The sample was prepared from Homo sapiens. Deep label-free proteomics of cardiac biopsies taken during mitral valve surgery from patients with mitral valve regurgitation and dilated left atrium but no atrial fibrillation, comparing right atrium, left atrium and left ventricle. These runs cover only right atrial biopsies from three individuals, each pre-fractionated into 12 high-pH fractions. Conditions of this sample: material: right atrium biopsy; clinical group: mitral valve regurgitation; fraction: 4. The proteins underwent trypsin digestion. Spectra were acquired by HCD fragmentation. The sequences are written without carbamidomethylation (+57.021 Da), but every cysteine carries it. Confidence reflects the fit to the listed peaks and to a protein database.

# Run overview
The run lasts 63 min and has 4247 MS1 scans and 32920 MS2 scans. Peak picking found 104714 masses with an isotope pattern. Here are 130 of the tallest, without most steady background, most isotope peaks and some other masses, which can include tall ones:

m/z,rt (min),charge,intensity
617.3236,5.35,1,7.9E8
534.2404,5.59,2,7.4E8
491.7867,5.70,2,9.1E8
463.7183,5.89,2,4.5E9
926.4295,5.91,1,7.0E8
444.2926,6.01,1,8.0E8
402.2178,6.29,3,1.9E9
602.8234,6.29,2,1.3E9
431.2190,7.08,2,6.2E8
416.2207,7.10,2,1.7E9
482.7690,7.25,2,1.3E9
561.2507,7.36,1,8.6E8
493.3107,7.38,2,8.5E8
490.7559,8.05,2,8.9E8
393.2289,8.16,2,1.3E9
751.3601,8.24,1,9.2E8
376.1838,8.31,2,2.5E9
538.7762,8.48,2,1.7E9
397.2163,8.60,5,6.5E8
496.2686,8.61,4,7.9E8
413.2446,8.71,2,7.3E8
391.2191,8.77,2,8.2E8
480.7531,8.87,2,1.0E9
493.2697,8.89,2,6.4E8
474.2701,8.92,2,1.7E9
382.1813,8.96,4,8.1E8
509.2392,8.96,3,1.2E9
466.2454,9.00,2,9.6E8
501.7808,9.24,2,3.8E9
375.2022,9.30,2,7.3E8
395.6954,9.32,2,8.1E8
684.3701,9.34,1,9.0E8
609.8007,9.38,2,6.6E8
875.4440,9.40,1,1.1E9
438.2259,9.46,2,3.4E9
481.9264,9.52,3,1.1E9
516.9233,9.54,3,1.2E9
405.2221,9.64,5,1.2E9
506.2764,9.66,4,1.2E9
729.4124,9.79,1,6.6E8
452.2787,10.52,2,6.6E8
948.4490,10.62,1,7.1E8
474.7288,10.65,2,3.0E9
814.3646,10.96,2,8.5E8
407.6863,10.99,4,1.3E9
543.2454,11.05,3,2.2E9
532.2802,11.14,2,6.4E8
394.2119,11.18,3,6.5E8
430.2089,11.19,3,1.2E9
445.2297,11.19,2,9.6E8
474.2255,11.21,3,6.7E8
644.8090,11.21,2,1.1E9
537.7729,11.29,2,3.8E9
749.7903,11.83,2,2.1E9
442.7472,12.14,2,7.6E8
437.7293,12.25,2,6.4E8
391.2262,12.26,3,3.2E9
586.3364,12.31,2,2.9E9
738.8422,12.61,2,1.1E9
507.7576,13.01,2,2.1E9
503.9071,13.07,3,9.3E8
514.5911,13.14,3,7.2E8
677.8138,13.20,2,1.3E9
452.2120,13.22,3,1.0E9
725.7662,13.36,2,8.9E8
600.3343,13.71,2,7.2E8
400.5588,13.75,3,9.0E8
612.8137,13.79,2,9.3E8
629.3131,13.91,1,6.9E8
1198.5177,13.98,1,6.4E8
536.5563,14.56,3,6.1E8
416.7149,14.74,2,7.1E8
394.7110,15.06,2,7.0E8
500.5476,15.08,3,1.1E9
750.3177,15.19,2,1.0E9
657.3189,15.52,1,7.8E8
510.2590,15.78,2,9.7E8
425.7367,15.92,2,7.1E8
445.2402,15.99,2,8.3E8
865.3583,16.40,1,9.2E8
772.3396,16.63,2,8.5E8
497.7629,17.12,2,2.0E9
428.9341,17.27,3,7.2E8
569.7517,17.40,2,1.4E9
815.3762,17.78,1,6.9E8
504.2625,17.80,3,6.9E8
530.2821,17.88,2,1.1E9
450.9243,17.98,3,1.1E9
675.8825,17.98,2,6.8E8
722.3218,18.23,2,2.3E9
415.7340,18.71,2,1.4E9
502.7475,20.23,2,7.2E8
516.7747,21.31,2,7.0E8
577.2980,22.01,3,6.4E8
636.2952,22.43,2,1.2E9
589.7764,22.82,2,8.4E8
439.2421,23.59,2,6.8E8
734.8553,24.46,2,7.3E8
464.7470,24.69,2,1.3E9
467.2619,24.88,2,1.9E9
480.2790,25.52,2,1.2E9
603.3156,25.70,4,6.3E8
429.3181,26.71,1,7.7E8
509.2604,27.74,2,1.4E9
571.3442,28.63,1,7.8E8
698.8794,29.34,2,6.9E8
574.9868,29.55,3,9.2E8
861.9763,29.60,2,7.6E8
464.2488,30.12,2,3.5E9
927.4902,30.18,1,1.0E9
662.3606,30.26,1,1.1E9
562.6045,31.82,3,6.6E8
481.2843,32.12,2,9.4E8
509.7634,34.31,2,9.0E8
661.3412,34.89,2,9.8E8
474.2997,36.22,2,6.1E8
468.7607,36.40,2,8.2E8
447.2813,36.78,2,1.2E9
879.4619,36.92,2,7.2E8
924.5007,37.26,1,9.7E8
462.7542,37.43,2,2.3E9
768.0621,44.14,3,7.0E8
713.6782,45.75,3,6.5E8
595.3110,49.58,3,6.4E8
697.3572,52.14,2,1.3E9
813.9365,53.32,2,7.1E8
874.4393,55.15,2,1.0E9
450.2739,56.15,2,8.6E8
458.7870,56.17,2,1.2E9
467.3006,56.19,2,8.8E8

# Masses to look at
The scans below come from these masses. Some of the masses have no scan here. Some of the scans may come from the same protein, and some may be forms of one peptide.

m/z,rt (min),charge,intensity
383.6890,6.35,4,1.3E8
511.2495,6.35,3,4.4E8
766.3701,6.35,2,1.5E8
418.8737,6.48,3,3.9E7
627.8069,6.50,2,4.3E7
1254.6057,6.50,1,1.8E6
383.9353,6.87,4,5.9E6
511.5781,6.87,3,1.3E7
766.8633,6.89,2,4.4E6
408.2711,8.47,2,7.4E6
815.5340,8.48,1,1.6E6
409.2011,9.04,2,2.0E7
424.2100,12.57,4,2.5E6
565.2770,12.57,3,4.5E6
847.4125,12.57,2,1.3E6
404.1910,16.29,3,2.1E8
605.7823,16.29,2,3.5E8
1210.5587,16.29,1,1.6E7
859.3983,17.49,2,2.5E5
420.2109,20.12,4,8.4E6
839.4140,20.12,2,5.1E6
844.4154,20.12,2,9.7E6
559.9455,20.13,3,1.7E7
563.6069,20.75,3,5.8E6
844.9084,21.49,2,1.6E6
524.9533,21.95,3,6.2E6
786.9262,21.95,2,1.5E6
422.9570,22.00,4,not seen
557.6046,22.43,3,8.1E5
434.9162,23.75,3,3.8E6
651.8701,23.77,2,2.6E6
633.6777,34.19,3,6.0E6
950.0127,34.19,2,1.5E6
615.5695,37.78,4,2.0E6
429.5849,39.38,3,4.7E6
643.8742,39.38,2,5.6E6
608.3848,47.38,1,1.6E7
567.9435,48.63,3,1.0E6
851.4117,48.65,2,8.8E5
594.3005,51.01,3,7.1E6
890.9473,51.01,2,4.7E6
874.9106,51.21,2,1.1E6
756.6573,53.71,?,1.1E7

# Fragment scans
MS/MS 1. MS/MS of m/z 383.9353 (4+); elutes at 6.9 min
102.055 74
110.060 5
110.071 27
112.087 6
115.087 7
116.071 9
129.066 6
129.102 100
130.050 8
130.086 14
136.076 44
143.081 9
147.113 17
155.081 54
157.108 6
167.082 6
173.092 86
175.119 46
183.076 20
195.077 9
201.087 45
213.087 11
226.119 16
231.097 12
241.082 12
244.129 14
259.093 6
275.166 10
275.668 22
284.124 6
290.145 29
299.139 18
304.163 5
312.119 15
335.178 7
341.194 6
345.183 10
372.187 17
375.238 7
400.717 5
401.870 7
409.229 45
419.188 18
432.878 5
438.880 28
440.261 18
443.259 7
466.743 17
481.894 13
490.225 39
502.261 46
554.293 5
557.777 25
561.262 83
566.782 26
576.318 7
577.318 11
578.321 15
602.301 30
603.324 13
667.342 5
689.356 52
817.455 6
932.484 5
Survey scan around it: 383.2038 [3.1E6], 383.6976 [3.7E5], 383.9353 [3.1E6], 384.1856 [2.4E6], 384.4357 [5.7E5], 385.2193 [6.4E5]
Sequence: AEQ[+0.9840]AEADKKAAEDR
ID confidence: 98%
Protein: Tropomyosin alpha-1 chain (TPM1, P09493)
Assigned peaks:
102.055: imm(E)
112.087: imm(R-NH3)
115.087: int(AA-CO)
143.081: int(AA)
157.108: y1-H2O
173.092: a2
175.119: y1
183.076: b2-H2O
201.087: b2
231.097: int(EQ[+0.9840]-CO)
241.082: int(EQ[+0.9840]-H2O)
244.129: int(DK)
259.093: int(EQ[+0.9840])
290.145: y2
312.119: b3-H2O
335.178: y9 3+
345.183: y6 2+
372.187: b11 3+
400.717: y7-NH3 2+
401.870: y11 3+
409.229: y7 2+
419.188: y3
443.259: int(ADKK)
466.743: y8 2+
490.225: y4
502.261: y9 2+
557.777: b11 2+
561.262: y5
566.782: y10 2+
602.301: y11 2+
689.356: y6
817.455: y7
932.484: y8

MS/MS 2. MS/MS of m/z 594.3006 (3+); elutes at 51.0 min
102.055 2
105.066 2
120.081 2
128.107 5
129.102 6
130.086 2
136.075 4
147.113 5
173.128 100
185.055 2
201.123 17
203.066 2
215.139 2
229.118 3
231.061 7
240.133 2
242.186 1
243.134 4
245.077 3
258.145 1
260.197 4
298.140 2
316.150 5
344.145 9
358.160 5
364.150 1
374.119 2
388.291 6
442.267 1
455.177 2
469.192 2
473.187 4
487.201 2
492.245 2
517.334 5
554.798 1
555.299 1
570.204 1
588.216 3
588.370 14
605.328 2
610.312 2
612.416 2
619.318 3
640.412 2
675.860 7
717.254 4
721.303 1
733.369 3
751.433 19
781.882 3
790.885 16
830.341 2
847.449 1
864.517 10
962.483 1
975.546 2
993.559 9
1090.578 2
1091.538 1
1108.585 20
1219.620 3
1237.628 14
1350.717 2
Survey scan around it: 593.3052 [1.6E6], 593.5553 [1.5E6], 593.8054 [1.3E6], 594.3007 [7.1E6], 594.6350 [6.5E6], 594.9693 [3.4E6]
Sequence: SIDDLEDELYAQ[+0.9840]KLK
ID confidence: 99%
Protein: Tropomyosin alpha-1 chain (TPM1, P09493)
Assigned peaks:
102.055: imm(E)
129.102: y1-H2O
130.086: y1-NH3
136.075: imm(Y)
147.113: y1
173.128: a2
201.123: b2
203.066: int(DD-CO)
215.139: int(LE-CO)
229.118: int(ID)
231.061: int(DD)
242.186: y2-H2O
243.134: int(LE)
245.077: int(ED)
258.145: int(Q[+0.9840]K)
260.197: y2
298.140: b3-H2O
316.150: b3
344.145: int(IDD)
358.160: int(DLE)
364.150: int(YAQ[+0.9840])
374.119: int(EDE)
388.291: y3
442.267: int(AQ[+0.9840]KL)
473.187: int(DDLE)
487.201: int(LEDE)
492.245: int(YAQ[+0.9840]K)
517.334: y4
554.798: y9 2+
555.299: y9 2+ isotope
588.370: y5
610.312: y10-H2O 2+
619.318: y10 2+
675.860: y11 2+
733.369: y12 2+
751.433: y6
781.882: y13-H2O 2+
790.885: y13 2+
864.517: y7
975.546: y8-H2O
993.559: y8
1090.578: y9-H2O
1108.585: y9
1219.620: y10-H2O
1237.628: y10
1350.717: y11

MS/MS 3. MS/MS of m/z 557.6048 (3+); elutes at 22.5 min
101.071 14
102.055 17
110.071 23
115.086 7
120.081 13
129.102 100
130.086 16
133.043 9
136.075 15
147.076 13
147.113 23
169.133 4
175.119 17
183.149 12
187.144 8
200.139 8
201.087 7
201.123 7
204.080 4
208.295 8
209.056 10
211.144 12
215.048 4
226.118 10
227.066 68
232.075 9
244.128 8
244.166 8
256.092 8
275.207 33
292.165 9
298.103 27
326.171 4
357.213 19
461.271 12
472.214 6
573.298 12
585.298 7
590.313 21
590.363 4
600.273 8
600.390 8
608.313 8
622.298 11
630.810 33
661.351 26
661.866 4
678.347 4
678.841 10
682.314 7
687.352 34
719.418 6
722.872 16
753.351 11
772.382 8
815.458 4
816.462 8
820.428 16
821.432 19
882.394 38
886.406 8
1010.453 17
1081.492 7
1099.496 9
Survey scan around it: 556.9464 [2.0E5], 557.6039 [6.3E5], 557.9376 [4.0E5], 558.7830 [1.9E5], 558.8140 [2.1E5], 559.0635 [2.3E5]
Sequence: EN[-17.0265]AIDRAEQAEADKK
ID confidence: 35%
Close rivals: EN[-17.0265]ALDRAEQAEADKK, 35%
Protein: Tropomyosin alpha-1 chain (TPM1, P09493) (or a close relative), if the peptide is right
Assigned peaks (best match):
101.071: imm(Q)
102.055: a1
129.102: y1-H2O
130.086: y1-NH3
147.113: y1
201.087: int(AE)
209.056: b2-H2O
227.066: b2
244.128: int(DK)
275.207: y2
298.103: b3
461.271: y4
472.214: int(DRAE)
573.298: y10 2+
590.313: y5
622.298: y11-NH3 2+
630.810: y11 2+
661.351: y6
678.347: y12-H2O 2+
678.841: y12-NH3 2+
682.314: b6
687.352: y12 2+
722.872: y13 2+
753.351: b7
772.382: y7-NH3
882.394: b8
1010.453: b9
1081.492: b10

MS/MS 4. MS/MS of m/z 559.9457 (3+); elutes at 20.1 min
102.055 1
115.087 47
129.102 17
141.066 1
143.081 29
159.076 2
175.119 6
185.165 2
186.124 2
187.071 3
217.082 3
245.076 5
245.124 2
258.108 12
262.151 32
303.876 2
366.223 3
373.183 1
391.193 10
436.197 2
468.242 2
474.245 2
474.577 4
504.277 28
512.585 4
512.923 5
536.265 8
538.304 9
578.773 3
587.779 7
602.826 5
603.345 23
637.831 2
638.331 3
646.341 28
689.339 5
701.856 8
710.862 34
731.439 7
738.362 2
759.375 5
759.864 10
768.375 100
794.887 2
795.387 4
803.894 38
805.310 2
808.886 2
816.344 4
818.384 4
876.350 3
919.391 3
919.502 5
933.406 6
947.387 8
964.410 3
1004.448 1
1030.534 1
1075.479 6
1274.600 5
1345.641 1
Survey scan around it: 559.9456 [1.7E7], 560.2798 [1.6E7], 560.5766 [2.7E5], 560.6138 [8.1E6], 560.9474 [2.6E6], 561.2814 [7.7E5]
Sequence: AADESERGMKVIESR
ID confidence: 99%
Protein: Tropomyosin alpha-1 chain (TPM1, P09493)
Assigned peaks:
102.055: imm(E)
115.087: a2
143.081: b2
159.076: int(AD-CO)
175.119: y1
187.071: int(AD)
217.082: int(ES)
245.076: int(DE)
245.124: y2-NH3
258.108: b3
262.151: y2
366.223: y6 2+
373.183: y3-H2O
391.193: y3
474.245: y12 3+
504.277: y4
512.585: y13 3+
512.923: y13 3+ isotope
536.265: y14 3+
538.304: y9 2+
578.773: b11-H2O 2+
587.779: b11 2+
602.826: y10 2+
603.345: y5
637.831: y11-NH3 2+
638.331: y11-NH3 2+ isotope
646.341: y11 2+
701.856: y12-H2O 2+
710.862: y12 2+
731.439: y6
759.375: y13-H2O 2+
759.864: y13-NH3 2+
768.375: y13 2+
794.887: y14-H2O 2+
795.387: y14-NH3 2+
803.894: y14 2+
816.344: b8
919.391: a9
919.502: y8
947.387: b9
1075.479: b10

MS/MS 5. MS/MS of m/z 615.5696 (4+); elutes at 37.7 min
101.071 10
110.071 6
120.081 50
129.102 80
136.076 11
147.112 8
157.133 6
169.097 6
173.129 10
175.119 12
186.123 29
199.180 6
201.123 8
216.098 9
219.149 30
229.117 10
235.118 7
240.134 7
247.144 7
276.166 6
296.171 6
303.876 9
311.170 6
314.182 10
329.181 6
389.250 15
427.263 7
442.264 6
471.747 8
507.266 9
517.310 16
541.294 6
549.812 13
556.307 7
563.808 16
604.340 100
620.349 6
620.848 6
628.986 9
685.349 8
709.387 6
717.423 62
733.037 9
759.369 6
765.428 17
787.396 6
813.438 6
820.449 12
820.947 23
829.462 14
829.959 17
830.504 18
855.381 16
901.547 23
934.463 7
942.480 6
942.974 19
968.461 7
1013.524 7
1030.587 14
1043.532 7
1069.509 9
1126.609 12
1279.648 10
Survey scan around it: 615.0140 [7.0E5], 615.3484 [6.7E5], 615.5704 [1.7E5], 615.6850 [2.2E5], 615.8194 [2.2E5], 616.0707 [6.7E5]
Sequence: VFQSLPHENKPLTLSN[+0.9840]YQTNK
ID confidence: 40%
Close rivals: VFQSLPHENKPLTLSNYQTN[+0.9840]K, 30%; VFQSLPHENKPLTLSNYQ[+0.9840]TNK, 20%
Protein: Cystatin-B (CSTB, P04080)
Assigned peaks (best match):
101.071: imm(Q)
110.071: imm(H)
120.081: imm(F)
129.102: y1-H2O
136.076: imm(Y)
147.112: y1
219.149: a2
247.144: b2
311.170: int(QSL-H2O)
329.181: int(QSL)
628.986: y16 3+
787.396: y20 3+
855.381: y7
934.463: y16-NH3 2+
942.974: y16 2+
968.461: y8
1069.509: y9
1279.648: y11

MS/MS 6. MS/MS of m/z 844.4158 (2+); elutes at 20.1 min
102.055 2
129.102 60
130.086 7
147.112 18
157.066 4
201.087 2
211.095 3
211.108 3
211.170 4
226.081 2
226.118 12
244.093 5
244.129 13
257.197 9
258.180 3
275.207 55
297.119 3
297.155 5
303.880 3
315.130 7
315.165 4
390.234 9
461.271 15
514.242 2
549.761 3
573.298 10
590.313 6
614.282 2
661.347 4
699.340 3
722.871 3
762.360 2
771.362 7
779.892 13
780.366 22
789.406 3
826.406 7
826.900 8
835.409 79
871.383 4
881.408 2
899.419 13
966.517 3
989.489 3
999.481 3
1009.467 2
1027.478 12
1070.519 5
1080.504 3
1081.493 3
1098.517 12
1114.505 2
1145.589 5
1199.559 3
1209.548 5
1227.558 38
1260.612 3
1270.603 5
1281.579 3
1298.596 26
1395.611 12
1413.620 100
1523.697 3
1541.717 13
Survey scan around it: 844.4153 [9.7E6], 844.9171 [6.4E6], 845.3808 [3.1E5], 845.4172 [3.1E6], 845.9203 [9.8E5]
Sequence: ENAIDRAEQAEADKK
ID confidence: 50%
Close rivals: ENALDRAEQAEADKK, 50%
Protein: Tropomyosin alpha-1 chain (TPM1, P09493) (or a close relative)
Assigned peaks (best match):
102.055: a1
129.102: y1-H2O
130.086: y1-NH3
147.112: y1
201.087: int(AE)
226.081: b2-H2O
244.093: b2
244.129: int(DK)
257.197: y2-H2O
258.180: y2-NH3
275.207: y2
297.119: b3-H2O
315.130: b3
315.165: int(ADK)
390.234: y3
461.271: y4
514.242: b9 2+
549.761: b10 2+
573.298: y10 2+
590.313: y5
614.282: b11 2+
661.347: y6
699.340: b6
722.871: y13 2+
762.360: b14-H2O 2+
771.362: b14 2+
779.892: y14 2+
789.406: y7
835.409: precursor-H2O 2+
881.408: b8-H2O
899.419: b8
989.489: y9
999.481: a9
1009.467: b9-H2O
1027.478: b9
1070.519: a10
1080.504: b10-H2O
1081.493: b10-NH3
1098.517: b10
1145.589: y10
1199.559: a11
1209.548: b11-H2O
1227.558: b11
1260.612: y11
1270.603: a12
1281.579: b12-NH3
1298.596: b12
1395.611: b13-H2O
1413.620: b13
1523.697: b14-H2O
1541.717: b14

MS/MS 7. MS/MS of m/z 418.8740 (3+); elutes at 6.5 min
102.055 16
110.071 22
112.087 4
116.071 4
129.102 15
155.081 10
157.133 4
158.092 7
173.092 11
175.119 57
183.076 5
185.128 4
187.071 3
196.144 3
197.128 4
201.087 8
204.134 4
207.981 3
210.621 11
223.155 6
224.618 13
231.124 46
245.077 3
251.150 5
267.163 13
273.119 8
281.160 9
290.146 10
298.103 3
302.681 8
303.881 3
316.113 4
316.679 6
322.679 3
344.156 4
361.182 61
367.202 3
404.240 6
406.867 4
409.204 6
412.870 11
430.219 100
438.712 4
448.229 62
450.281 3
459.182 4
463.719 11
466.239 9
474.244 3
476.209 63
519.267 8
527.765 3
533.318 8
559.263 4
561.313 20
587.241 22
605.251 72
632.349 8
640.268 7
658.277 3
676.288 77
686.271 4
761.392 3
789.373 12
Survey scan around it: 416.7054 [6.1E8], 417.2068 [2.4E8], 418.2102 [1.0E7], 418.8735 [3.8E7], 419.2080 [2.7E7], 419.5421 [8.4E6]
Sequence: EAKHIAEDADR
ID confidence: 99%
Protein: Tropomyosin alpha-1 chain (TPM1, P09493)
Assigned peaks:
102.055: a1
110.071: imm(H)
112.087: imm(R-NH3)
157.133: int(IA-CO)
158.092: y1-NH3
173.092: a2
175.119: y1
183.076: b2-H2O
185.128: int(IA)
187.071: int(DA)
201.087: b2
223.155: int(HI-CO)
224.618: b4-H2O 2+
245.077: int(ED)
251.150: int(HI)
273.119: y2-NH3
281.160: b5-H2O 2+
290.146: y2
298.103: int(AED-H2O)
316.113: int(AED)
316.679: b6-H2O 2+
344.156: y3-NH3
361.182: y3
412.870: precursor-H2O 3+
438.712: b8-H2O 2+
448.229: b4-H2O
450.281: int(AKHI)
459.182: y4-NH3
463.719: y8 2+
466.239: b4
476.209: y4
527.765: y9 2+
561.313: b5-H2O
587.241: y5-H2O
605.251: y5
632.349: b6-H2O
658.277: y6-H2O
676.288: y6
761.392: b7-H2O
789.373: y7

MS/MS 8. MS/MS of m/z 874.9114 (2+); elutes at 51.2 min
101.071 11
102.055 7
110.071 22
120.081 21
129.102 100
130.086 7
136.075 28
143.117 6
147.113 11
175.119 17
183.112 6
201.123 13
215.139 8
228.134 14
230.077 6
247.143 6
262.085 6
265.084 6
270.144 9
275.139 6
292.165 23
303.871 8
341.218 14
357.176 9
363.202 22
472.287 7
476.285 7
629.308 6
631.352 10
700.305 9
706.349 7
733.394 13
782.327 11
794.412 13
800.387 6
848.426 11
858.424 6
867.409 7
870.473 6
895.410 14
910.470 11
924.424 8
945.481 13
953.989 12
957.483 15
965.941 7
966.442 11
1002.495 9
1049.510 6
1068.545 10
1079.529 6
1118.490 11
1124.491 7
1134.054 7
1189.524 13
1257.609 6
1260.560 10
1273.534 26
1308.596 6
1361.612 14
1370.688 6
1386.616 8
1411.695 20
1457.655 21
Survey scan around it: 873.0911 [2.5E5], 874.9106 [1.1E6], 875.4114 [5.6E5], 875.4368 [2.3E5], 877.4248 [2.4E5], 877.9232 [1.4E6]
Sequence: YKAISEELDHALNDM
ID confidence: 99%
Protein: Tropomyosin alpha-1 chain (TPM1, P09493) (or a close relative)
Assigned peaks:
102.055: imm(E)
110.071: imm(H)
136.075: imm(Y)
265.084: y2
275.139: b2-NH3
292.165: b2
363.202: b3
476.285: b4
629.308: b11 2+
700.305: y6
800.387: b14 2+
1049.510: b9
1257.609: b11
1273.534: y11
1370.688: b12
1386.616: y12
1457.655: y13

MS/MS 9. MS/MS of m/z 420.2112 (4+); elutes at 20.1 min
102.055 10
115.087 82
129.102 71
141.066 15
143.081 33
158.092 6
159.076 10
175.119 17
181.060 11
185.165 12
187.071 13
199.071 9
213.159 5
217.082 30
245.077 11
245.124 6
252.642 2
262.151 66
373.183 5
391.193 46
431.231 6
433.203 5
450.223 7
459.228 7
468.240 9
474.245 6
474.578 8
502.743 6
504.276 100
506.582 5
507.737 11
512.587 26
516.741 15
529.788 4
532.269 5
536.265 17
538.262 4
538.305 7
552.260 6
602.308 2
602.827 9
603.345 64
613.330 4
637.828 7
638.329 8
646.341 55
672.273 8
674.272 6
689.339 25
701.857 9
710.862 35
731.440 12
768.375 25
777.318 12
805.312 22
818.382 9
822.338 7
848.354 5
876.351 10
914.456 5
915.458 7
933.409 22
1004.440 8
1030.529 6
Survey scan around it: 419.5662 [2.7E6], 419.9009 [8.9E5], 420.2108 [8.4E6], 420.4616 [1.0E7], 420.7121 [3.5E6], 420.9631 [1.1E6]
Same neutral mass as scan 4, at another charge and at about the same time. The peaks in common include that scan's y9 2+, y10 2+, y11 2+, y12 2+, y12 3+, y13 2+, y13 3+ and y14 3+.
Sequence: AADESERGMKVIESR
ID confidence: 99%
Protein: Tropomyosin alpha-1 chain (TPM1, P09493)
Assigned peaks:
102.055: imm(E)
115.087: a2
143.081: b2
158.092: y1-NH3
159.076: int(AD-CO)
175.119: y1
185.165: int(VI-CO)
187.071: int(AD)
199.071: int(ES-H2O)
213.159: int(VI)
217.082: int(ES)
245.077: int(DE)
245.124: y2-NH3
252.642: y4 2+
262.151: y2
373.183: y3-H2O
391.193: y3
431.231: y11 3+
474.245: y12 3+
474.578: y12 3+ isotope
504.276: y4
512.587: y13 3+
529.788: y9-NH3 2+
536.265: y14 3+
538.305: y9 2+
602.827: y10 2+
603.345: y5
637.828: y11-NH3 2+
638.329: y11-NH3 2+ isotope
646.341: y11 2+
701.857: y12-H2O 2+
710.862: y12 2+
731.440: y6
768.375: y13 2+

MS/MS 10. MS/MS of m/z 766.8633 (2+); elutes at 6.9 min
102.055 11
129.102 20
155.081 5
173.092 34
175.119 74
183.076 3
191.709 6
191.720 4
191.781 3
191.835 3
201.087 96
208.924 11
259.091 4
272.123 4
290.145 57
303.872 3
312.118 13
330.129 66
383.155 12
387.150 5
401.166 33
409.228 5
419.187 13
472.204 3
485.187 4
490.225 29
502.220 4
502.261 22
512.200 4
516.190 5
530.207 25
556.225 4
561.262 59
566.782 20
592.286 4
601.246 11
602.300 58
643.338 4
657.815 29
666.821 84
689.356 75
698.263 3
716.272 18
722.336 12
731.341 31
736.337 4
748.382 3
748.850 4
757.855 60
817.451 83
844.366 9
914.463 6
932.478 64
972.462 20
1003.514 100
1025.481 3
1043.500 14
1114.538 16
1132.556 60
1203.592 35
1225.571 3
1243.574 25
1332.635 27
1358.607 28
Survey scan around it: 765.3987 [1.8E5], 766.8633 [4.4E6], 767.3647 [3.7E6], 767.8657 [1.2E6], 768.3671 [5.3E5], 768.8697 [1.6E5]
The same neutral mass as scan 1, at another charge and at about the same time. Recurring here: scan 1's y5, y6, y7, y7 2+, y8, y9 2+, y10 2+ and y11 2+.
Sequence: AEQ[+0.9840]AEADKKAAEDR
ID confidence: 99%
Protein: Tropomyosin alpha-1 chain (TPM1, P09493)
Assigned peaks:
102.055: imm(E)
173.092: a2
175.119: y1
183.076: b2-H2O
201.087: b2
259.091: int(EQ[+0.9840])
272.123: int(AEA)
290.145: y2
312.118: b3-H2O
330.129: b3
383.155: b4-H2O
387.150: int(AEAD)
401.166: b4
409.228: y7 2+
419.187: y3
490.225: y4
502.261: y9 2+
512.200: b5-H2O
530.207: b5
561.262: y5
566.782: y10 2+
601.246: b6
602.300: y11 2+
657.815: y12-H2O 2+
666.821: y12 2+
689.356: y6
698.263: b7-H2O
716.272: b7
722.336: y13-H2O 2+
731.341: y13 2+
757.855: precursor-H2O 2+
817.451: y7
844.366: b8
914.463: y8-H2O
932.478: y8
972.462: b9
1003.514: y9
1025.481: b10-H2O
1043.500: b10
1114.538: b11
1132.556: y10
1203.592: y11
1225.571: b12-H2O
1243.574: b12
1332.635: y12
1358.607: b13

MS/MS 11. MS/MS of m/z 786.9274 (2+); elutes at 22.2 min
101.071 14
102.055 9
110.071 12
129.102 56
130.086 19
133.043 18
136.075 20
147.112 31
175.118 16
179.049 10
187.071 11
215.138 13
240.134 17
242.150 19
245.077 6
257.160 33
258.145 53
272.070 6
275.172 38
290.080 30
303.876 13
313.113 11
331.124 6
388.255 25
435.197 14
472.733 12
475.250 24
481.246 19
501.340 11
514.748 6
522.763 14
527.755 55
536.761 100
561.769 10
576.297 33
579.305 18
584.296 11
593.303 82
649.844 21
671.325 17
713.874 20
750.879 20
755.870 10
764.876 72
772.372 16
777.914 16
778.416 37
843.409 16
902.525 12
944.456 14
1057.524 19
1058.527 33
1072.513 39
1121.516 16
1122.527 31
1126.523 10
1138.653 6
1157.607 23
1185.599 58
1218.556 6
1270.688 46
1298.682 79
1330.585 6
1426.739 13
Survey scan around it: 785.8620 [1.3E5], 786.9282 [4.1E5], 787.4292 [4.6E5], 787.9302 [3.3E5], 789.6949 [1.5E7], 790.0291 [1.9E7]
Sequence: YRDHVTATQLIQK
ID confidence: 98%
Protein: Lipopolysaccharide-responsive and beige-like anchor protein (LRBA, P50851)
Assigned peaks:
101.071: imm(Q)
110.071: imm(H)
129.102: y1-H2O
130.086: y1-NH3
136.075: imm(Y)
147.112: y1
242.150: int(QL)
257.160: y2-H2O
258.145: y2-NH3
275.172: y2
388.255: y3
435.197: b3
472.733: b8 2+
501.340: y4
527.755: b9-H2O 2+
536.761: b9 2+
584.296: b10-H2O 2+
593.303: b10 2+
649.844: b11 2+
671.325: b5
713.874: b12 2+
772.372: b6
777.914: precursor-H2O 2+
778.416: precursor-NH3 2+
843.409: b7
902.525: y8
944.456: b8
1072.513: b9
1138.653: y10
1157.607: a10
1185.599: b10
1270.688: a11
1298.682: b11
1426.739: b12

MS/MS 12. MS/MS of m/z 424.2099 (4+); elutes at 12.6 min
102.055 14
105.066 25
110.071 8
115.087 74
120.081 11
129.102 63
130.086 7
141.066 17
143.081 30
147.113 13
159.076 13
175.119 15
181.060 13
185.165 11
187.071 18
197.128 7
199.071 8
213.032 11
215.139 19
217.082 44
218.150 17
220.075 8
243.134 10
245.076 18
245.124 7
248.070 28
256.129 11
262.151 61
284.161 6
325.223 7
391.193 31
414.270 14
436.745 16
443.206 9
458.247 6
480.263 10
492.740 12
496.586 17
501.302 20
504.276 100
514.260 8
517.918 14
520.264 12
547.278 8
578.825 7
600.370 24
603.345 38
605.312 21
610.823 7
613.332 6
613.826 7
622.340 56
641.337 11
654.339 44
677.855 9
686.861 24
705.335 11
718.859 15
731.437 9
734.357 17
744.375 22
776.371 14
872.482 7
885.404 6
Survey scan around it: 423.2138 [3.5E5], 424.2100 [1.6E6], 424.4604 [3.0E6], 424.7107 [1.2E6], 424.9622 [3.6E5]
Relative to scan 9, the neutral mass is about 15.99 Da heavier. Recurring here: scan 9's b2, y1, y2, y3, y4, y5 and y6. Moved by the same mass, divided by the ion's charge: scan 9's y10 2+ to 610.823, y11 2+ to 654.339, y12 2+ to 718.859, y13 2+ to 776.371, y13 3+ to 517.918.
Sequence: AADESERGM[+15.9949]KVIESR
ID confidence: 99%
Protein: Tropomyosin alpha-1 chain (TPM1, P09493)
Assigned peaks:
102.055: imm(E)
115.087: a2
143.081: b2
175.119: y1
245.124: y2-NH3
262.151: y2
391.193: y3
504.276: y4
517.918: y13 3+
578.825: y10-CH4SO 2+
603.345: y5
610.823: y10 2+
622.340: y11-CH4SO 2+
654.339: y11 2+
686.861: y12-CH4SO 2+
718.859: y12 2+
731.437: y6
744.375: y13-CH4SO 2+
776.371: y13 2+

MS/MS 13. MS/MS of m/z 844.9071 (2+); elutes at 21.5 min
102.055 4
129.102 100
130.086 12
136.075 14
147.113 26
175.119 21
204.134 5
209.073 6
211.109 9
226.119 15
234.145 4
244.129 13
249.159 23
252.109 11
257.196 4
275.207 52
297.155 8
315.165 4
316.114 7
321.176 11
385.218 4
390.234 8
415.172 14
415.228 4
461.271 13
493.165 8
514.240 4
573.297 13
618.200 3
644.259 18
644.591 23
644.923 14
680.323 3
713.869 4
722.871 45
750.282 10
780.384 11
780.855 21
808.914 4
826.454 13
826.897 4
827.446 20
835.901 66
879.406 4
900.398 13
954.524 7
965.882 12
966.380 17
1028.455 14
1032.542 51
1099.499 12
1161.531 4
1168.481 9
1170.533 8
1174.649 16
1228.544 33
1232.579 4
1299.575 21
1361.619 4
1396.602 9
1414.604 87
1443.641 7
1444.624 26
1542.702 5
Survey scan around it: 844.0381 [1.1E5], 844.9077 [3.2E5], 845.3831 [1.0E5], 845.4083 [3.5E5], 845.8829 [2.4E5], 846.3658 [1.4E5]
Sequence: EN[+0.9840]AIDRAEQAEADKK
ID confidence: 50%
Close rivals: EN[+0.9840]ALDRAEQAEADKK, 50%
Protein: Tropomyosin alpha-1 chain (TPM1, P09493) (or a close relative)
Assigned peaks (best match):
102.055: a1
129.102: y1-H2O
130.086: y1-NH3
147.113: y1
244.129: int(DK)
257.196: y2-H2O
275.207: y2
315.165: int(ADK)
316.114: b3
385.218: int(IDR)
390.234: y3
461.271: y4
573.297: y10 2+
713.869: y13-H2O 2+
722.871: y13 2+
780.384: y14 2+
835.901: precursor-H2O 2+
900.398: b8
1028.455: b9
1099.499: b10
1228.544: b11
1299.575: b12
1396.602: b13-H2O
1414.604: b13
1542.702: b14

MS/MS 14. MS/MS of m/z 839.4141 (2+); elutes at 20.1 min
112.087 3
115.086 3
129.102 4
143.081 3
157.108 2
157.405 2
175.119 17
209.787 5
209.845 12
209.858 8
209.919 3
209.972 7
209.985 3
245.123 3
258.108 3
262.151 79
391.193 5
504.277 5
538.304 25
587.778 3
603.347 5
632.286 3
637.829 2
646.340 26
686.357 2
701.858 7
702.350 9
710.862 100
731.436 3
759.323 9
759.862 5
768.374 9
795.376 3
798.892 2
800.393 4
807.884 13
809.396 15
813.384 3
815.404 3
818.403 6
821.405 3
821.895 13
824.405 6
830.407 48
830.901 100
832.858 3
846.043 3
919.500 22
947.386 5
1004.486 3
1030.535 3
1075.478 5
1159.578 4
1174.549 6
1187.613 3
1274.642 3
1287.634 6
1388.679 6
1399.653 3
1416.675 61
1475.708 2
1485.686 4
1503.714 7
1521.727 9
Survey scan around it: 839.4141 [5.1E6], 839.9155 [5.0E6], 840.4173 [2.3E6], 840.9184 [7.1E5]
The same neutral mass as scan 4, in a different charge state and at about the same time. Recurring here: scan 4's y4, y5, y6, y8, y9 2+, y11 2+, y12 2+ and y13 2+.
Sequence: AADESERGMKVIESR
ID confidence: 99%
Protein: Tropomyosin alpha-1 chain (TPM1, P09493)
Assigned peaks:
112.087: imm(R-NH3)
115.086: a2
143.081: b2
157.108: y1-H2O
175.119: y1
245.123: y2-NH3
258.108: b3
262.151: y2
391.193: y3
504.277: y4
538.304: y9 2+
587.778: b11 2+
603.347: y5
637.829: y11-NH3 2+
646.340: y11 2+
701.858: y12-H2O 2+
702.350: y12-NH3 2+
710.862: y12 2+
731.436: y6
759.323: b7
759.862: y13-NH3 2+
768.374: y13 2+
795.376: y14-NH3 2+
830.407: precursor-H2O 2+
830.901: precursor-NH3 2+
919.500: y8
947.386: b9
1075.478: b10
1174.549: b11
1187.613: y10-NH3
1274.642: y11-NH3
1287.634: b12
1388.679: a13
1399.653: b13-NH3
1416.675: b13
1475.708: a14
1485.686: b14-H2O
1503.714: b14

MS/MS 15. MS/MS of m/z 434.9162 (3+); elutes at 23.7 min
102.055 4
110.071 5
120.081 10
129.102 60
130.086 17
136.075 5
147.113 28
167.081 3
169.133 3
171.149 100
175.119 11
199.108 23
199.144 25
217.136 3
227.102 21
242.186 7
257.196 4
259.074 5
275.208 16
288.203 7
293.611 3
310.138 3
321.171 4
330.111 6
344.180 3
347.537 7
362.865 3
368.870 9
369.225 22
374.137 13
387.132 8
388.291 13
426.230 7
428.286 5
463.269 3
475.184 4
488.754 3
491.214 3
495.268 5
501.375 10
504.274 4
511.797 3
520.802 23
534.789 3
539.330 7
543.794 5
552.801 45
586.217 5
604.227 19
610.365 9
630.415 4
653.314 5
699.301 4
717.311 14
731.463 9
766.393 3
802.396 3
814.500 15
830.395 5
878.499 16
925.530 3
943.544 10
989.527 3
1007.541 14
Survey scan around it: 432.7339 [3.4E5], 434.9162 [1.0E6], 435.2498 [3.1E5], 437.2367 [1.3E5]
Sequence: VVPEM[+15.9949]TEILKK
ID confidence: 99%
Protein: Electron transfer flavoprotein subunit alpha, mitochondrial (ETFA, P13804)
Assigned peaks:
102.055: imm(E)
129.102: y1-H2O
130.086: y1-NH3
147.113: y1
171.149: a2
199.108: int(PE-CO)
199.144: b2
227.102: int(PE)
242.186: int(LK)
257.196: y2-H2O
275.208: y2
344.180: int(TEI)
368.870: y9 3+
374.137: int(PEM[+15.9949])
388.291: y3
475.184: int(PEM[+15.9949]T)
491.214: int(M[+15.9949]TEI)
495.268: y8-H2O 2+
501.375: y4
504.274: y8 2+
520.802: y9-CH4SO 2+
543.794: y9-H2O 2+
552.801: y9 2+
604.227: int(PEM[+15.9949]TE)
630.415: y5
717.311: int(PEM[+15.9949]TEI)
731.463: y6
814.500: y7-CH4SO
878.499: y7
943.544: y8-CH4SO
989.527: y8-H2O
1007.541: y8

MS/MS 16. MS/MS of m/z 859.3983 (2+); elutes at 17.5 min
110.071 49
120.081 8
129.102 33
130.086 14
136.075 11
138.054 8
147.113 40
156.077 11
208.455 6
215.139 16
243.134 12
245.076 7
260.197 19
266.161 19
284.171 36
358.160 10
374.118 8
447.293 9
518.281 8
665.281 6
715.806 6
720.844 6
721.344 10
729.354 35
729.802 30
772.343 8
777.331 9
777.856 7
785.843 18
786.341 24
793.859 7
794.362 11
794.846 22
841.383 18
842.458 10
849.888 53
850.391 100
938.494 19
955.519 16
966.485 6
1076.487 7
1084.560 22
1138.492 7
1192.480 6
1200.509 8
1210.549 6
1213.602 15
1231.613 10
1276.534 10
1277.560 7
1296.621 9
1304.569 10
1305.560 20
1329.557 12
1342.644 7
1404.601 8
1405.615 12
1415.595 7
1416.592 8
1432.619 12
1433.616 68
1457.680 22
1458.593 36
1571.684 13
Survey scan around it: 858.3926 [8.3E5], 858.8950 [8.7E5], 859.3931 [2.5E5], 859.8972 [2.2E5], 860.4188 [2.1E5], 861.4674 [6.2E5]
Sequence: YSQ[+0.9840]KEDRYEEEIK
ID confidence: 95%
Protein: Tropomyosin alpha-1 chain (TPM1, P09493)
Assigned peaks:
129.102: y1-H2O
130.086: y1-NH3
136.075: imm(Y)
147.113: y1
260.197: y2
518.281: y4
665.281: b10 2+
729.802: b11 2+
777.331: b12-H2O 2+
786.341: b12 2+
850.391: precursor-H2O 2+
966.485: y7
1200.509: b9
1210.549: y9
1329.557: b10
1458.593: b11
1571.684: b12

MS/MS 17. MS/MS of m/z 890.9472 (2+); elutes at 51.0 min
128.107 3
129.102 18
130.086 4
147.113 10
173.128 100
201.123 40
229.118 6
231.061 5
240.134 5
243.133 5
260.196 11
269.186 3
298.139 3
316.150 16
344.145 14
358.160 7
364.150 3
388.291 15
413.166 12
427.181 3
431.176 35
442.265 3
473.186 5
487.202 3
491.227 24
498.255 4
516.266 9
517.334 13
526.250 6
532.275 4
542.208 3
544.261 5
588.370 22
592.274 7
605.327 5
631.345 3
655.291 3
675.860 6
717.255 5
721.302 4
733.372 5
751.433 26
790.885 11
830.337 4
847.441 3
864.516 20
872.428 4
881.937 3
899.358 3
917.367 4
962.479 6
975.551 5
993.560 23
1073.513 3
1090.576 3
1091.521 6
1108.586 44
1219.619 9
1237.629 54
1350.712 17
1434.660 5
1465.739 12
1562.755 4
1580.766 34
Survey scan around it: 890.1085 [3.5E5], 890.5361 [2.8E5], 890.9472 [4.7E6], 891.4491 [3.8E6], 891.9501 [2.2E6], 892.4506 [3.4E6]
Same neutral mass as scan 2, in a different charge state and at about the same time. The peaks in common include scan 2's y7, y8, y9, y10, y11, y11 2+, y12 2+ and y13 2+.
Sequence: SIDDLEDELYAQ[+0.9840]KLK
ID confidence: 99%
Protein: Tropomyosin alpha-1 chain (TPM1, P09493)
Assigned peaks:
129.102: y1-H2O
130.086: y1-NH3
147.113: y1
173.128: a2
201.123: b2
229.118: int(ID)
231.061: int(DD)
243.133: int(LE)
260.196: y2
298.139: b3-H2O
316.150: b3
344.145: int(IDD)
358.160: int(DLE)
364.150: int(YAQ[+0.9840])
388.291: y3
413.166: b4-H2O
431.176: b4
442.265: int(AQ[+0.9840]KL)
473.186: int(DDLE)
487.202: int(LEDE)
516.266: a5
517.334: y4
526.250: b5-H2O
544.261: b5
588.370: y5
655.291: b6-H2O
675.860: y11 2+
733.372: y12 2+
751.433: y6
790.885: y13 2+
864.516: y7
881.937: precursor-H2O 2+
899.358: b8-H2O
917.367: b8
975.551: y8-H2O
993.560: y8
1090.576: y9-H2O
1108.586: y9
1219.619: y10-H2O
1237.629: y10
1350.712: y11
1465.739: y12
1562.755: y13-H2O
1580.766: y13

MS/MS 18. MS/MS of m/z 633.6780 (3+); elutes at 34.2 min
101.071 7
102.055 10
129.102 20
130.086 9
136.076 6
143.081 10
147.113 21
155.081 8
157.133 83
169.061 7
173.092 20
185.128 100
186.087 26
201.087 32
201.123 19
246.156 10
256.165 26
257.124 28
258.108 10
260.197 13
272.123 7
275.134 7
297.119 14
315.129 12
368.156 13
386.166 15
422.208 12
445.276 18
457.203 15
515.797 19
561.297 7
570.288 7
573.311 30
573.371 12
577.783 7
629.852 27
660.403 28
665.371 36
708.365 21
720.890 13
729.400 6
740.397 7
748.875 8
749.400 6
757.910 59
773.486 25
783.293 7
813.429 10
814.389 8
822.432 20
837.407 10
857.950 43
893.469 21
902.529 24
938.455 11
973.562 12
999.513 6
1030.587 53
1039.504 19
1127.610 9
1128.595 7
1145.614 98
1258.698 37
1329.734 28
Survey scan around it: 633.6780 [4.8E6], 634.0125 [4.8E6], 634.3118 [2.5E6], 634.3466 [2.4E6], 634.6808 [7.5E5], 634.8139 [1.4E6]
Sequence: LAAEGQAIDGAELSKGQLK
ID confidence: 99%
Protein: WD repeat-containing protein 37 (WDR37, Q9Y2I8)
Assigned peaks:
101.071: imm(Q)
102.055: imm(E)
129.102: y1-H2O
130.086: y1-NH3
143.081: int(AA)
147.113: y1
157.133: a2
173.092: int(AE-CO)
185.128: b2
186.087: int(GQ)
201.087: int(AE)
201.123: int(LS)
256.165: b3
257.124: int(GQA)
258.108: int(AEG)
260.197: y2
272.123: int(AAE)
297.119: int(EGQ-H2O)
315.129: int(EGQ)
386.166: int(AEGQ)
445.276: y4
515.797: y10 2+
570.288: b6
573.311: y11 2+
573.371: y5
629.852: y12 2+
660.403: y6
665.371: y13 2+
720.890: y14-NH3 2+
729.400: y14 2+
749.400: y15-NH3 2+
757.910: y15 2+
773.486: y7
813.429: y16-H2O 2+
822.432: y16 2+
857.950: y17 2+
893.469: y18 2+
902.529: y8
973.562: y9
1030.587: y10
1127.610: y11-H2O
1128.595: y11-NH3
1145.614: y11
1258.698: y12
1329.734: y13

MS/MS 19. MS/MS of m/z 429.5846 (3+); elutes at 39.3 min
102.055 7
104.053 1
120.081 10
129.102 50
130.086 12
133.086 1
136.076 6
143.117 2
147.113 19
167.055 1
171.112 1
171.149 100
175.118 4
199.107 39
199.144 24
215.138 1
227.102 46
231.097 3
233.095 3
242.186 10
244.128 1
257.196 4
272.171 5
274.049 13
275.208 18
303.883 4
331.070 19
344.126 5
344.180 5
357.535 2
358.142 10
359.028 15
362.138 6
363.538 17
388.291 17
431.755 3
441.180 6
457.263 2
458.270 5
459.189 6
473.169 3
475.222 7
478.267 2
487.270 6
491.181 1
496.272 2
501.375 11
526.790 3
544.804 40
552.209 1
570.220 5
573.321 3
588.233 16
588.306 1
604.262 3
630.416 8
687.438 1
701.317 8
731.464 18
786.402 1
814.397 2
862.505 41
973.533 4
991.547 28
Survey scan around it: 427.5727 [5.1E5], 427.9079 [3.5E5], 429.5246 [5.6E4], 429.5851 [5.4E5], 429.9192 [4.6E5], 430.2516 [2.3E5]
Compared with scan 15, this peptide measures about 15.99 Da lighter. The peaks in common include that scan's b2, y1, y2, y3, y4, y5 and y6. Moved by the same mass, divided by the ion's charge: that scan's y7 to 862.505, y8 to 991.547, y8 2+ to 496.272, y9 2+ to 544.804, y9 3+ to 363.538.
Sequence: VVPEMTEILKK
ID confidence: 99%
Protein: Electron transfer flavoprotein subunit alpha, mitochondrial (ETFA, P13804)
Assigned peaks:
102.055: imm(E)
104.053: imm(M)
129.102: y1-H2O
130.086: y1-NH3
147.113: y1
171.149: a2
199.107: int(PE-CO)
199.144: b2
227.102: int(PE)
231.097: int(TE)
233.095: int(MT)
242.186: int(LK)
257.196: y2-H2O
275.208: y2
344.126: int(EMT-H2O)
344.180: int(TEI)
358.142: int(PEM)
362.138: int(EMT)
363.538: y9 3+
388.291: y3
431.755: y7 2+
457.263: int(TEIL)
459.189: int(PEMT)
475.222: int(MTEI)
487.270: y8-H2O 2+
491.181: int(EMTE)
496.272: y8 2+
501.375: y4
544.804: y9 2+
588.233: int(PEMTE)
630.416: y5
701.317: int(PEMTEI)
731.464: y6
862.505: y7
973.533: y8-H2O
991.547: y8

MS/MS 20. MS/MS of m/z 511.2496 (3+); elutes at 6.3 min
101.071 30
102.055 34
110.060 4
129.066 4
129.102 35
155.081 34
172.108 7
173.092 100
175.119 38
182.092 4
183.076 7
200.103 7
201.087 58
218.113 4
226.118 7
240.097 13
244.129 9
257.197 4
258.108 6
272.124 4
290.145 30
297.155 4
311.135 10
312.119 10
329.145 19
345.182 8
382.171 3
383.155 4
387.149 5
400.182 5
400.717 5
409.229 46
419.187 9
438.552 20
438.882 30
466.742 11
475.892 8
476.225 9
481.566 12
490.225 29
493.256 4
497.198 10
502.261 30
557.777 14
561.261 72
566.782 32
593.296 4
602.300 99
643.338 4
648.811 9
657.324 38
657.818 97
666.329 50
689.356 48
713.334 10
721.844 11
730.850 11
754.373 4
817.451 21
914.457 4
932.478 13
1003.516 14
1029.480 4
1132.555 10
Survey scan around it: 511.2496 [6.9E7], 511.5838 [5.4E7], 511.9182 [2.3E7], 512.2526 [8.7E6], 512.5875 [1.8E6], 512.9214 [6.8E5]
Against scan 10, this peptide measures about 0.99 Da lighter. Shared peaks include scan 10's y7, y7 2+, y8, y9, y9 2+, y10, y10 2+ and y11 2+. Moved by the same mass, divided by the ion's charge: scan 10's b3 to 329.145, b4 to 400.182, y12 2+ to 666.329, y13 2+ to 730.850.
Sequence: AEQAEADKKAAEDR
ID confidence: 99%
Protein: Tropomyosin alpha-1 chain (TPM1, P09493)
Assigned peaks:
101.071: imm(Q)
102.055: imm(E)
172.108: int(QA-CO)
173.092: a2
175.119: y1
183.076: b2-H2O
200.103: int(QA)
201.087: b2
240.097: int(EQ-H2O)
244.129: int(DK)
257.197: int(KK)
258.108: int(EQ)
272.124: int(AEA)
290.145: y2
311.135: b3-H2O
312.119: b3-NH3
329.145: b3
345.182: y6 2+
382.171: b4-H2O
383.155: b4-NH3
387.149: int(AEAD)
400.182: b4
400.717: y7-NH3 2+
409.229: y7 2+
419.187: y3
466.742: y8 2+
490.225: y4
493.256: y9-H2O 2+
502.261: y9 2+
557.777: y10-H2O 2+
561.261: y5
566.782: y10 2+
593.296: y11-H2O 2+
602.300: y11 2+
657.324: y12-H2O 2+
657.818: y12-NH3 2+
666.329: y12 2+
689.356: y6
721.844: y13-H2O 2+
730.850: y13 2+
817.451: y7
932.478: y8
1003.516: y9
1132.555: y10

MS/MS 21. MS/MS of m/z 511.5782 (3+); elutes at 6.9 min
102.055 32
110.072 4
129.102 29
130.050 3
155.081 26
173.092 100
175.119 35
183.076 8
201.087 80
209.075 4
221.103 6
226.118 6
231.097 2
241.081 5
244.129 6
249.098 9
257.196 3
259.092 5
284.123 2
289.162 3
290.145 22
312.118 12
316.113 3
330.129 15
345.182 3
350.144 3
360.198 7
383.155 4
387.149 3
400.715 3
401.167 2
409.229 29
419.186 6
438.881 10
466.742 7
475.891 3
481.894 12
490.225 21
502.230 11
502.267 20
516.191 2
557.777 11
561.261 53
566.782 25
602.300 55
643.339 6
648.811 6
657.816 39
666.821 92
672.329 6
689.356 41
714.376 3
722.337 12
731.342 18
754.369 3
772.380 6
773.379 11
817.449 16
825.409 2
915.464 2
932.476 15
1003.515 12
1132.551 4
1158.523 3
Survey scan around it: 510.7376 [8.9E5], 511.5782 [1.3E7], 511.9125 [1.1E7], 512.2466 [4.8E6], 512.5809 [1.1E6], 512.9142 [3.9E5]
The same neutral mass as scan 1, in a different charge state and at about the same time. Recurring here: that scan's y6, y6 2+, y7, y7 2+, y8, y8 2+, y10 2+ and y11 2+.
Sequence: AEQ[+0.9840]AEADKKAAEDR
ID confidence: 99%
Protein: Tropomyosin alpha-1 chain (TPM1, P09493)
Assigned peaks:
102.055: imm(E)
173.092: a2
175.119: y1
183.076: b2-H2O
201.087: b2
231.097: int(EQ[+0.9840]-CO)
241.081: int(EQ[+0.9840]-H2O)
244.129: int(DK)
257.196: int(KK)
259.092: int(EQ[+0.9840])
290.145: y2
312.118: b3-H2O
316.113: int(EAD)
330.129: b3
345.182: y6 2+
383.155: b4-H2O
387.149: int(AEAD)
400.715: y7-NH3 2+
401.167: b4
409.229: y7 2+
419.186: y3
466.742: y8 2+
490.225: y4
561.261: y5
566.782: y10 2+
602.300: y11 2+
657.816: y12-H2O 2+
666.821: y12 2+
672.329: y6-NH3
689.356: y6
722.337: y13-H2O 2+
731.342: y13 2+
817.449: y7
932.476: y8
1003.515: y9
1132.551: y10

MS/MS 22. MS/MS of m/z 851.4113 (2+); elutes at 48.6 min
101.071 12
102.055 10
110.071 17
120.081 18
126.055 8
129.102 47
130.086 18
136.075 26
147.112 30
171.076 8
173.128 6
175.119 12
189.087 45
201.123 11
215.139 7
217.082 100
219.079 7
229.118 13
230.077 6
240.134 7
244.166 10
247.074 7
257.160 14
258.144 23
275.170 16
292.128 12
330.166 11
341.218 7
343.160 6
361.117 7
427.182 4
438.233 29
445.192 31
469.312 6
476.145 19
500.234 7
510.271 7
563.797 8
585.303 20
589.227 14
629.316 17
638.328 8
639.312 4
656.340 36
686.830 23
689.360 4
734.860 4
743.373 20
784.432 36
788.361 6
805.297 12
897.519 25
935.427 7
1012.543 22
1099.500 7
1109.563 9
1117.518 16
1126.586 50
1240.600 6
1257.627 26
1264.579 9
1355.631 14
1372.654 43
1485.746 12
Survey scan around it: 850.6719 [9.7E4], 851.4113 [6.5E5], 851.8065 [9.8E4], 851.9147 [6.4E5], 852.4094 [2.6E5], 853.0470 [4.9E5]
Sequence: SEIDMNDIKAFYQK
ID confidence: 99%
Protein: Annexin A1 (ANXA1, P04083)
Assigned peaks:
101.071: imm(Q)
102.055: imm(E)
120.081: imm(F)
129.102: y1-H2O
130.086: y1-NH3
136.075: imm(Y)
147.112: y1
189.087: a2
201.123: int(ID-CO)
217.082: b2
219.079: int(DM-CO)
229.118: int(ID)
230.077: int(ND)
247.074: int(DM)
257.160: y2-H2O
258.144: y2-NH3
275.170: y2
292.128: int(YQ)
330.166: b3
343.160: int(NDI)
361.117: int(DMN)
427.182: b4-H2O
438.233: y3
445.192: b4
476.145: int(DMND)
510.271: int(KAFY)
563.797: y9 2+
585.303: y4
629.316: y10 2+
639.312: y5-NH3
656.340: y5
686.830: y11 2+
734.860: y12-NH3 2+
743.373: y12 2+
784.432: y6
805.297: b7
897.519: y7
1012.543: y8
1099.500: b10-H2O
1109.563: y9-NH3
1117.518: b10
1126.586: y9
1240.600: y10-NH3
1257.627: y10
1264.579: b11
1355.631: y11-NH3
1372.654: y11
1485.746: y12

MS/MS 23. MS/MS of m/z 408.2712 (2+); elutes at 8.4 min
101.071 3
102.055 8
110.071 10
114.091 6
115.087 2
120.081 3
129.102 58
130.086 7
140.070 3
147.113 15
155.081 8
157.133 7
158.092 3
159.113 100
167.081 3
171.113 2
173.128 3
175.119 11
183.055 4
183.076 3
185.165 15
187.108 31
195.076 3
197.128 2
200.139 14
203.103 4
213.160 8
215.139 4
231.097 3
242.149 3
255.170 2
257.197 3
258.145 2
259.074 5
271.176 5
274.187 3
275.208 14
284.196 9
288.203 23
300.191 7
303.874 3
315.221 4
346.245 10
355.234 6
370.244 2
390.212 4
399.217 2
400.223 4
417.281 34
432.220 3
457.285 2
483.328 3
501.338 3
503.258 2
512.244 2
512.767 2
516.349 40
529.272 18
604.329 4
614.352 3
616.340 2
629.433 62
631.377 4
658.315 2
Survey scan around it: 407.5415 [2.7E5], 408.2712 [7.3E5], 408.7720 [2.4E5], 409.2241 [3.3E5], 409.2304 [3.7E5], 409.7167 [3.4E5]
Sequence: SVIVAAKK
ID confidence: 99%
Protein: Lipopolysaccharide-responsive and beige-like anchor protein (LRBA, P50851)
Assigned peaks:
129.102: y1-H2O
130.086: y1-NH3
147.113: y1
159.113: a2
171.113: int(VA)
185.165: int(VI-CO)
187.108: b2
200.139: int(AK)
213.160: int(VI)
242.149: int(VAA)
257.197: y2-H2O
271.176: int(AAK)
275.208: y2
284.196: int(IVA)
300.191: b3
315.221: y6 2+
346.245: y3
355.234: int(IVAA)
370.244: int(VAAK)
417.281: y4
516.349: y5
629.433: y6

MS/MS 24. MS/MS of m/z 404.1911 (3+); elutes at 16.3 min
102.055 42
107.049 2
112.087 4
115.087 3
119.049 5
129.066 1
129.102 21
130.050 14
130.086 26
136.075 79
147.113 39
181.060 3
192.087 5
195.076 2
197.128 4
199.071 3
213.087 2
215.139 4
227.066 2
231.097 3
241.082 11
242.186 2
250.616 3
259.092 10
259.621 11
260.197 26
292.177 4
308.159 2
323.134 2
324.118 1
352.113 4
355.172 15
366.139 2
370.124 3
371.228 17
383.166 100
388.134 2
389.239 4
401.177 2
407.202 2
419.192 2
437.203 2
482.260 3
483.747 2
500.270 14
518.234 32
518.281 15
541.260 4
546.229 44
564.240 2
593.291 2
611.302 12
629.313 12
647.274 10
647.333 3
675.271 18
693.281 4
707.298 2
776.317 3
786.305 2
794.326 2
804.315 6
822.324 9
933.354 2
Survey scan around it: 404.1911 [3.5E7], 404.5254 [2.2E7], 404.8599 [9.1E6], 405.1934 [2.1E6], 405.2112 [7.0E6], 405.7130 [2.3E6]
Against scan 16, this peptide measures about 507.23 Da lighter. Shared peaks include scan 16's y1, y2 and y4. Shifted by that mass: scan 16's b9 to 693.281 (b5 here), b10 to 822.324 (b6 here).
Sequence: EDRYEEEIK
ID confidence: 99%
Protein: Tropomyosin alpha-1 chain (TPM1, P09493)
Assigned peaks:
102.055: a1
112.087: imm(R-NH3)
129.102: y1-H2O
130.086: y1-NH3
136.075: imm(Y)
147.113: y1
192.087: b3-H2O 2+
227.066: b2-H2O
231.097: int(EE-CO)
241.082: int(EE-H2O)
242.186: y2-H2O
259.092: int(EE)
260.197: y2
370.124: int(EEE-H2O)
371.228: y3-H2O
383.166: b3-H2O
388.134: int(EEE)
389.239: y3
401.177: b3
483.747: y7 2+
500.270: y4-H2O
518.281: y4
541.260: y8 2+
546.229: b4-H2O
564.240: b4
629.313: y5-H2O
675.271: b5-H2O
693.281: b5
794.326: a6
804.315: b6-H2O
822.324: b6
933.354: b7-H2O

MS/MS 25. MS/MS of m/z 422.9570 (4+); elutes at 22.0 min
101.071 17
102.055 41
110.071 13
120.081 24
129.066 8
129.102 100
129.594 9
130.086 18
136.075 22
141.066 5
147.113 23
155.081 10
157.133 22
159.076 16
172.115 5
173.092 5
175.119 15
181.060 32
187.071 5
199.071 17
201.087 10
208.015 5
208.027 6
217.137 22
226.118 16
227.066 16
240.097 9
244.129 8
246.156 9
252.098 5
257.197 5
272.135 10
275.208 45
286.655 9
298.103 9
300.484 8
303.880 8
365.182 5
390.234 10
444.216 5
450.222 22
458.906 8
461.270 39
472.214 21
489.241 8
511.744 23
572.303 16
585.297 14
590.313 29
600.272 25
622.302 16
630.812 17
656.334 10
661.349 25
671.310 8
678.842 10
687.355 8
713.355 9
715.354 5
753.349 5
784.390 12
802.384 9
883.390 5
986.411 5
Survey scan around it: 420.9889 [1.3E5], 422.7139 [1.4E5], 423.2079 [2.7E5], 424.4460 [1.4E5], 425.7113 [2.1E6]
Sequence: EN[+0.9840]AIDRAEQAEADKK
ID confidence: 50%
Close rivals: EN[+0.9840]ALDRAEQAEADKK, 50%
Protein: Tropomyosin alpha-1 chain (TPM1, P09493) (or a close relative)
Assigned peaks (best match):
101.071: imm(Q)
102.055: a1
129.102: y1-H2O
129.594: y2-NH3 2+
130.086: y1-NH3
147.113: y1
227.066: b2-H2O
257.197: y2-H2O
275.208: y2
286.655: y5-H2O 2+
298.103: b3-H2O
390.234: y3
461.270: y4
472.214: int(DRAE)
572.303: y5-H2O
590.313: y5
622.302: y11-NH3 2+
630.812: y11 2+
661.349: y6
678.842: y12-NH3 2+
687.355: y12 2+
753.349: b7-H2O

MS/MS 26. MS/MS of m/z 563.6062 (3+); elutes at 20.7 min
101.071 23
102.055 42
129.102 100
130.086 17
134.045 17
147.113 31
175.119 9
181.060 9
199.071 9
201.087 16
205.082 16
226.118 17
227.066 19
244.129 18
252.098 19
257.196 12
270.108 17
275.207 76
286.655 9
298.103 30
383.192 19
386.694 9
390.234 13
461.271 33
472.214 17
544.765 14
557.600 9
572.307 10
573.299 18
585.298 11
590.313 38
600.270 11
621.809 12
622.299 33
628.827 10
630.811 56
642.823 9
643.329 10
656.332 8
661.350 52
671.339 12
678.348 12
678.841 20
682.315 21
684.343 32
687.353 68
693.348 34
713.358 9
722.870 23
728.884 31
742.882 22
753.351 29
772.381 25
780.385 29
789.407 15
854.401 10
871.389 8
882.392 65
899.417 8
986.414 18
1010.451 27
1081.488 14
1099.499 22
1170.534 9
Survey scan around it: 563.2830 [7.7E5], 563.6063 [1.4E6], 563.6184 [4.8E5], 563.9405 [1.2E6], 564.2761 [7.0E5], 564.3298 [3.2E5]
Sequence: EN[+0.9840]AIDRAEQAEADKK
ID confidence: 50%
Close rivals: EN[+0.9840]ALDRAEQAEADKK, 50%
Protein: Tropomyosin alpha-1 chain (TPM1, P09493) (or a close relative)
Assigned peaks (best match):
101.071: imm(Q)
102.055: a1
129.102: y1-H2O
130.086: y1-NH3
147.113: y1
201.087: int(AE)
227.066: b2-H2O
244.129: int(DK)
257.196: y2-H2O
275.207: y2
286.655: y5-H2O 2+
298.103: b3-H2O
386.694: y7-NH3 2+
390.234: y3
461.271: y4
472.214: int(DRAE)
557.600: precursor-H2O 3+
572.307: y5-H2O
573.299: y10 2+
590.313: y5
621.809: y11-H2O 2+
622.299: y11-NH3 2+
630.811: y11 2+
661.350: y6
678.348: y12-H2O 2+
678.841: y12-NH3 2+
682.315: b6-H2O
687.353: y12 2+
722.870: y13 2+
753.351: b7-H2O
772.381: y7-NH3
780.385: y14 2+
789.407: y7
882.392: b8-H2O
1010.451: b9-H2O
1081.488: b10-H2O
1099.499: b10

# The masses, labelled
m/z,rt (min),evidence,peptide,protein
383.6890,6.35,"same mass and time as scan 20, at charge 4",AEQAEADKKAAEDR,TPM1
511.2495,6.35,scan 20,AEQAEADKKAAEDR,TPM1
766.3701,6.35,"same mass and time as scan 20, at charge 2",AEQAEADKKAAEDR,TPM1
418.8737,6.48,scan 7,EAKHIAEDADR,TPM1
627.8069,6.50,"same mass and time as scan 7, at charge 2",EAKHIAEDADR,TPM1
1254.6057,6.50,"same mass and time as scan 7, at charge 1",EAKHIAEDADR,TPM1
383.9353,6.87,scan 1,AEQ[+0.9840]AEADKKAAEDR,TPM1
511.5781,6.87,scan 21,AEQ[+0.9840]AEADKKAAEDR,TPM1
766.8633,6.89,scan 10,AEQ[+0.9840]AEADKKAAEDR,TPM1
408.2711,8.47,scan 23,SVIVAAKK,LRBA
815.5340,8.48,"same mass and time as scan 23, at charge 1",SVIVAAKK,LRBA
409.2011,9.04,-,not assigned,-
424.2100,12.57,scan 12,AADESERGM[+15.9949]KVIESR,TPM1
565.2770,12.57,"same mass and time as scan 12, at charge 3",AADESERGM[+15.9949]KVIESR,TPM1
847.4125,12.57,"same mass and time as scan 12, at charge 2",AADESERGM[+15.9949]KVIESR,TPM1
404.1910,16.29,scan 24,EDRYEEEIK,TPM1
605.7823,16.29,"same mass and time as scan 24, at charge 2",EDRYEEEIK,TPM1
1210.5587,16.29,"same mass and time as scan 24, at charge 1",EDRYEEEIK,TPM1
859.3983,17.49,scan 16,YSQ[+0.9840]KEDRYEEEIK,TPM1
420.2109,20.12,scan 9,AADESERGMKVIESR,TPM1
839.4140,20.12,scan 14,AADESERGMKVIESR,TPM1
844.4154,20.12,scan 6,ENAIDRAEQAEADKK (I or L uncertain),TPM1 (or a close relative)
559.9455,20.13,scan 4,AADESERGMKVIESR,TPM1
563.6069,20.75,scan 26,EN[+0.9840]AIDRAEQAEADKK (I or L uncertain),TPM1 (or a close relative)
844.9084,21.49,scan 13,EN[+0.9840]AIDRAEQAEADKK (I or L uncertain),TPM1 (or a close relative)
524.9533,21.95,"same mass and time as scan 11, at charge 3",YRDHVTATQLIQK,LRBA
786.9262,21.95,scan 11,YRDHVTATQLIQK,LRBA
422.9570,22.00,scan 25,EN[+0.9840]AIDRAEQAEADKK (I or L uncertain),TPM1 (or a close relative)
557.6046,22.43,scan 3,EN[-17.0265]AIDRAEQAEADKK (only a guess),"TPM1 (or a close relative), if the peptide is right"
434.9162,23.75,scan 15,VVPEM[+15.9949]TEILKK,ETFA
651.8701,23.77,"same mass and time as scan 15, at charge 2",VVPEM[+15.9949]TEILKK,ETFA
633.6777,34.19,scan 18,LAAEGQAIDGAELSKGQLK,WDR37
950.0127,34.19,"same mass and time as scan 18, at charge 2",LAAEGQAIDGAELSKGQLK,WDR37
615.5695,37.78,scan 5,VFQSLPHENKPLTLSN[+0.9840]YQTNK (site uncertain),CSTB
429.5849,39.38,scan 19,VVPEMTEILKK,ETFA
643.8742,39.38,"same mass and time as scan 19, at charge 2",VVPEMTEILKK,ETFA
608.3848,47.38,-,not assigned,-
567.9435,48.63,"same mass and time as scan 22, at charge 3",SEIDMNDIKAFYQK,ANXA1
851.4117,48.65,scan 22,SEIDMNDIKAFYQK,ANXA1
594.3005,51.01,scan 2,SIDDLEDELYAQ[+0.9840]KLK,TPM1
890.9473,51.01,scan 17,SIDDLEDELYAQ[+0.9840]KLK,TPM1
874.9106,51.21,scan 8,YKAISEELDHALNDM,TPM1 (or a close relative)
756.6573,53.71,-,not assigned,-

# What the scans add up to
- Scans 1, 2, 4, 6, 7, 8, 9, 10, 12, 13, 14, 16, 17, 20, 21, 24, 25 and 26: 8 peptides of Tropomyosin alpha-1 chain (TPM1, P09493). These scans cover residues 16-35, 119-133, 150-160, 214-226 and 252-281 of its 284 residues. 2 of the peptides could also come from a close relative. Scan 3 may belong here too.
- Scans 11 and 23: 2 peptides of Lipopolysaccharide-responsive and beige-like anchor protein (LRBA, P50851). These scans cover residues 1725-1732 and 1944-1956 of its 2863 residues.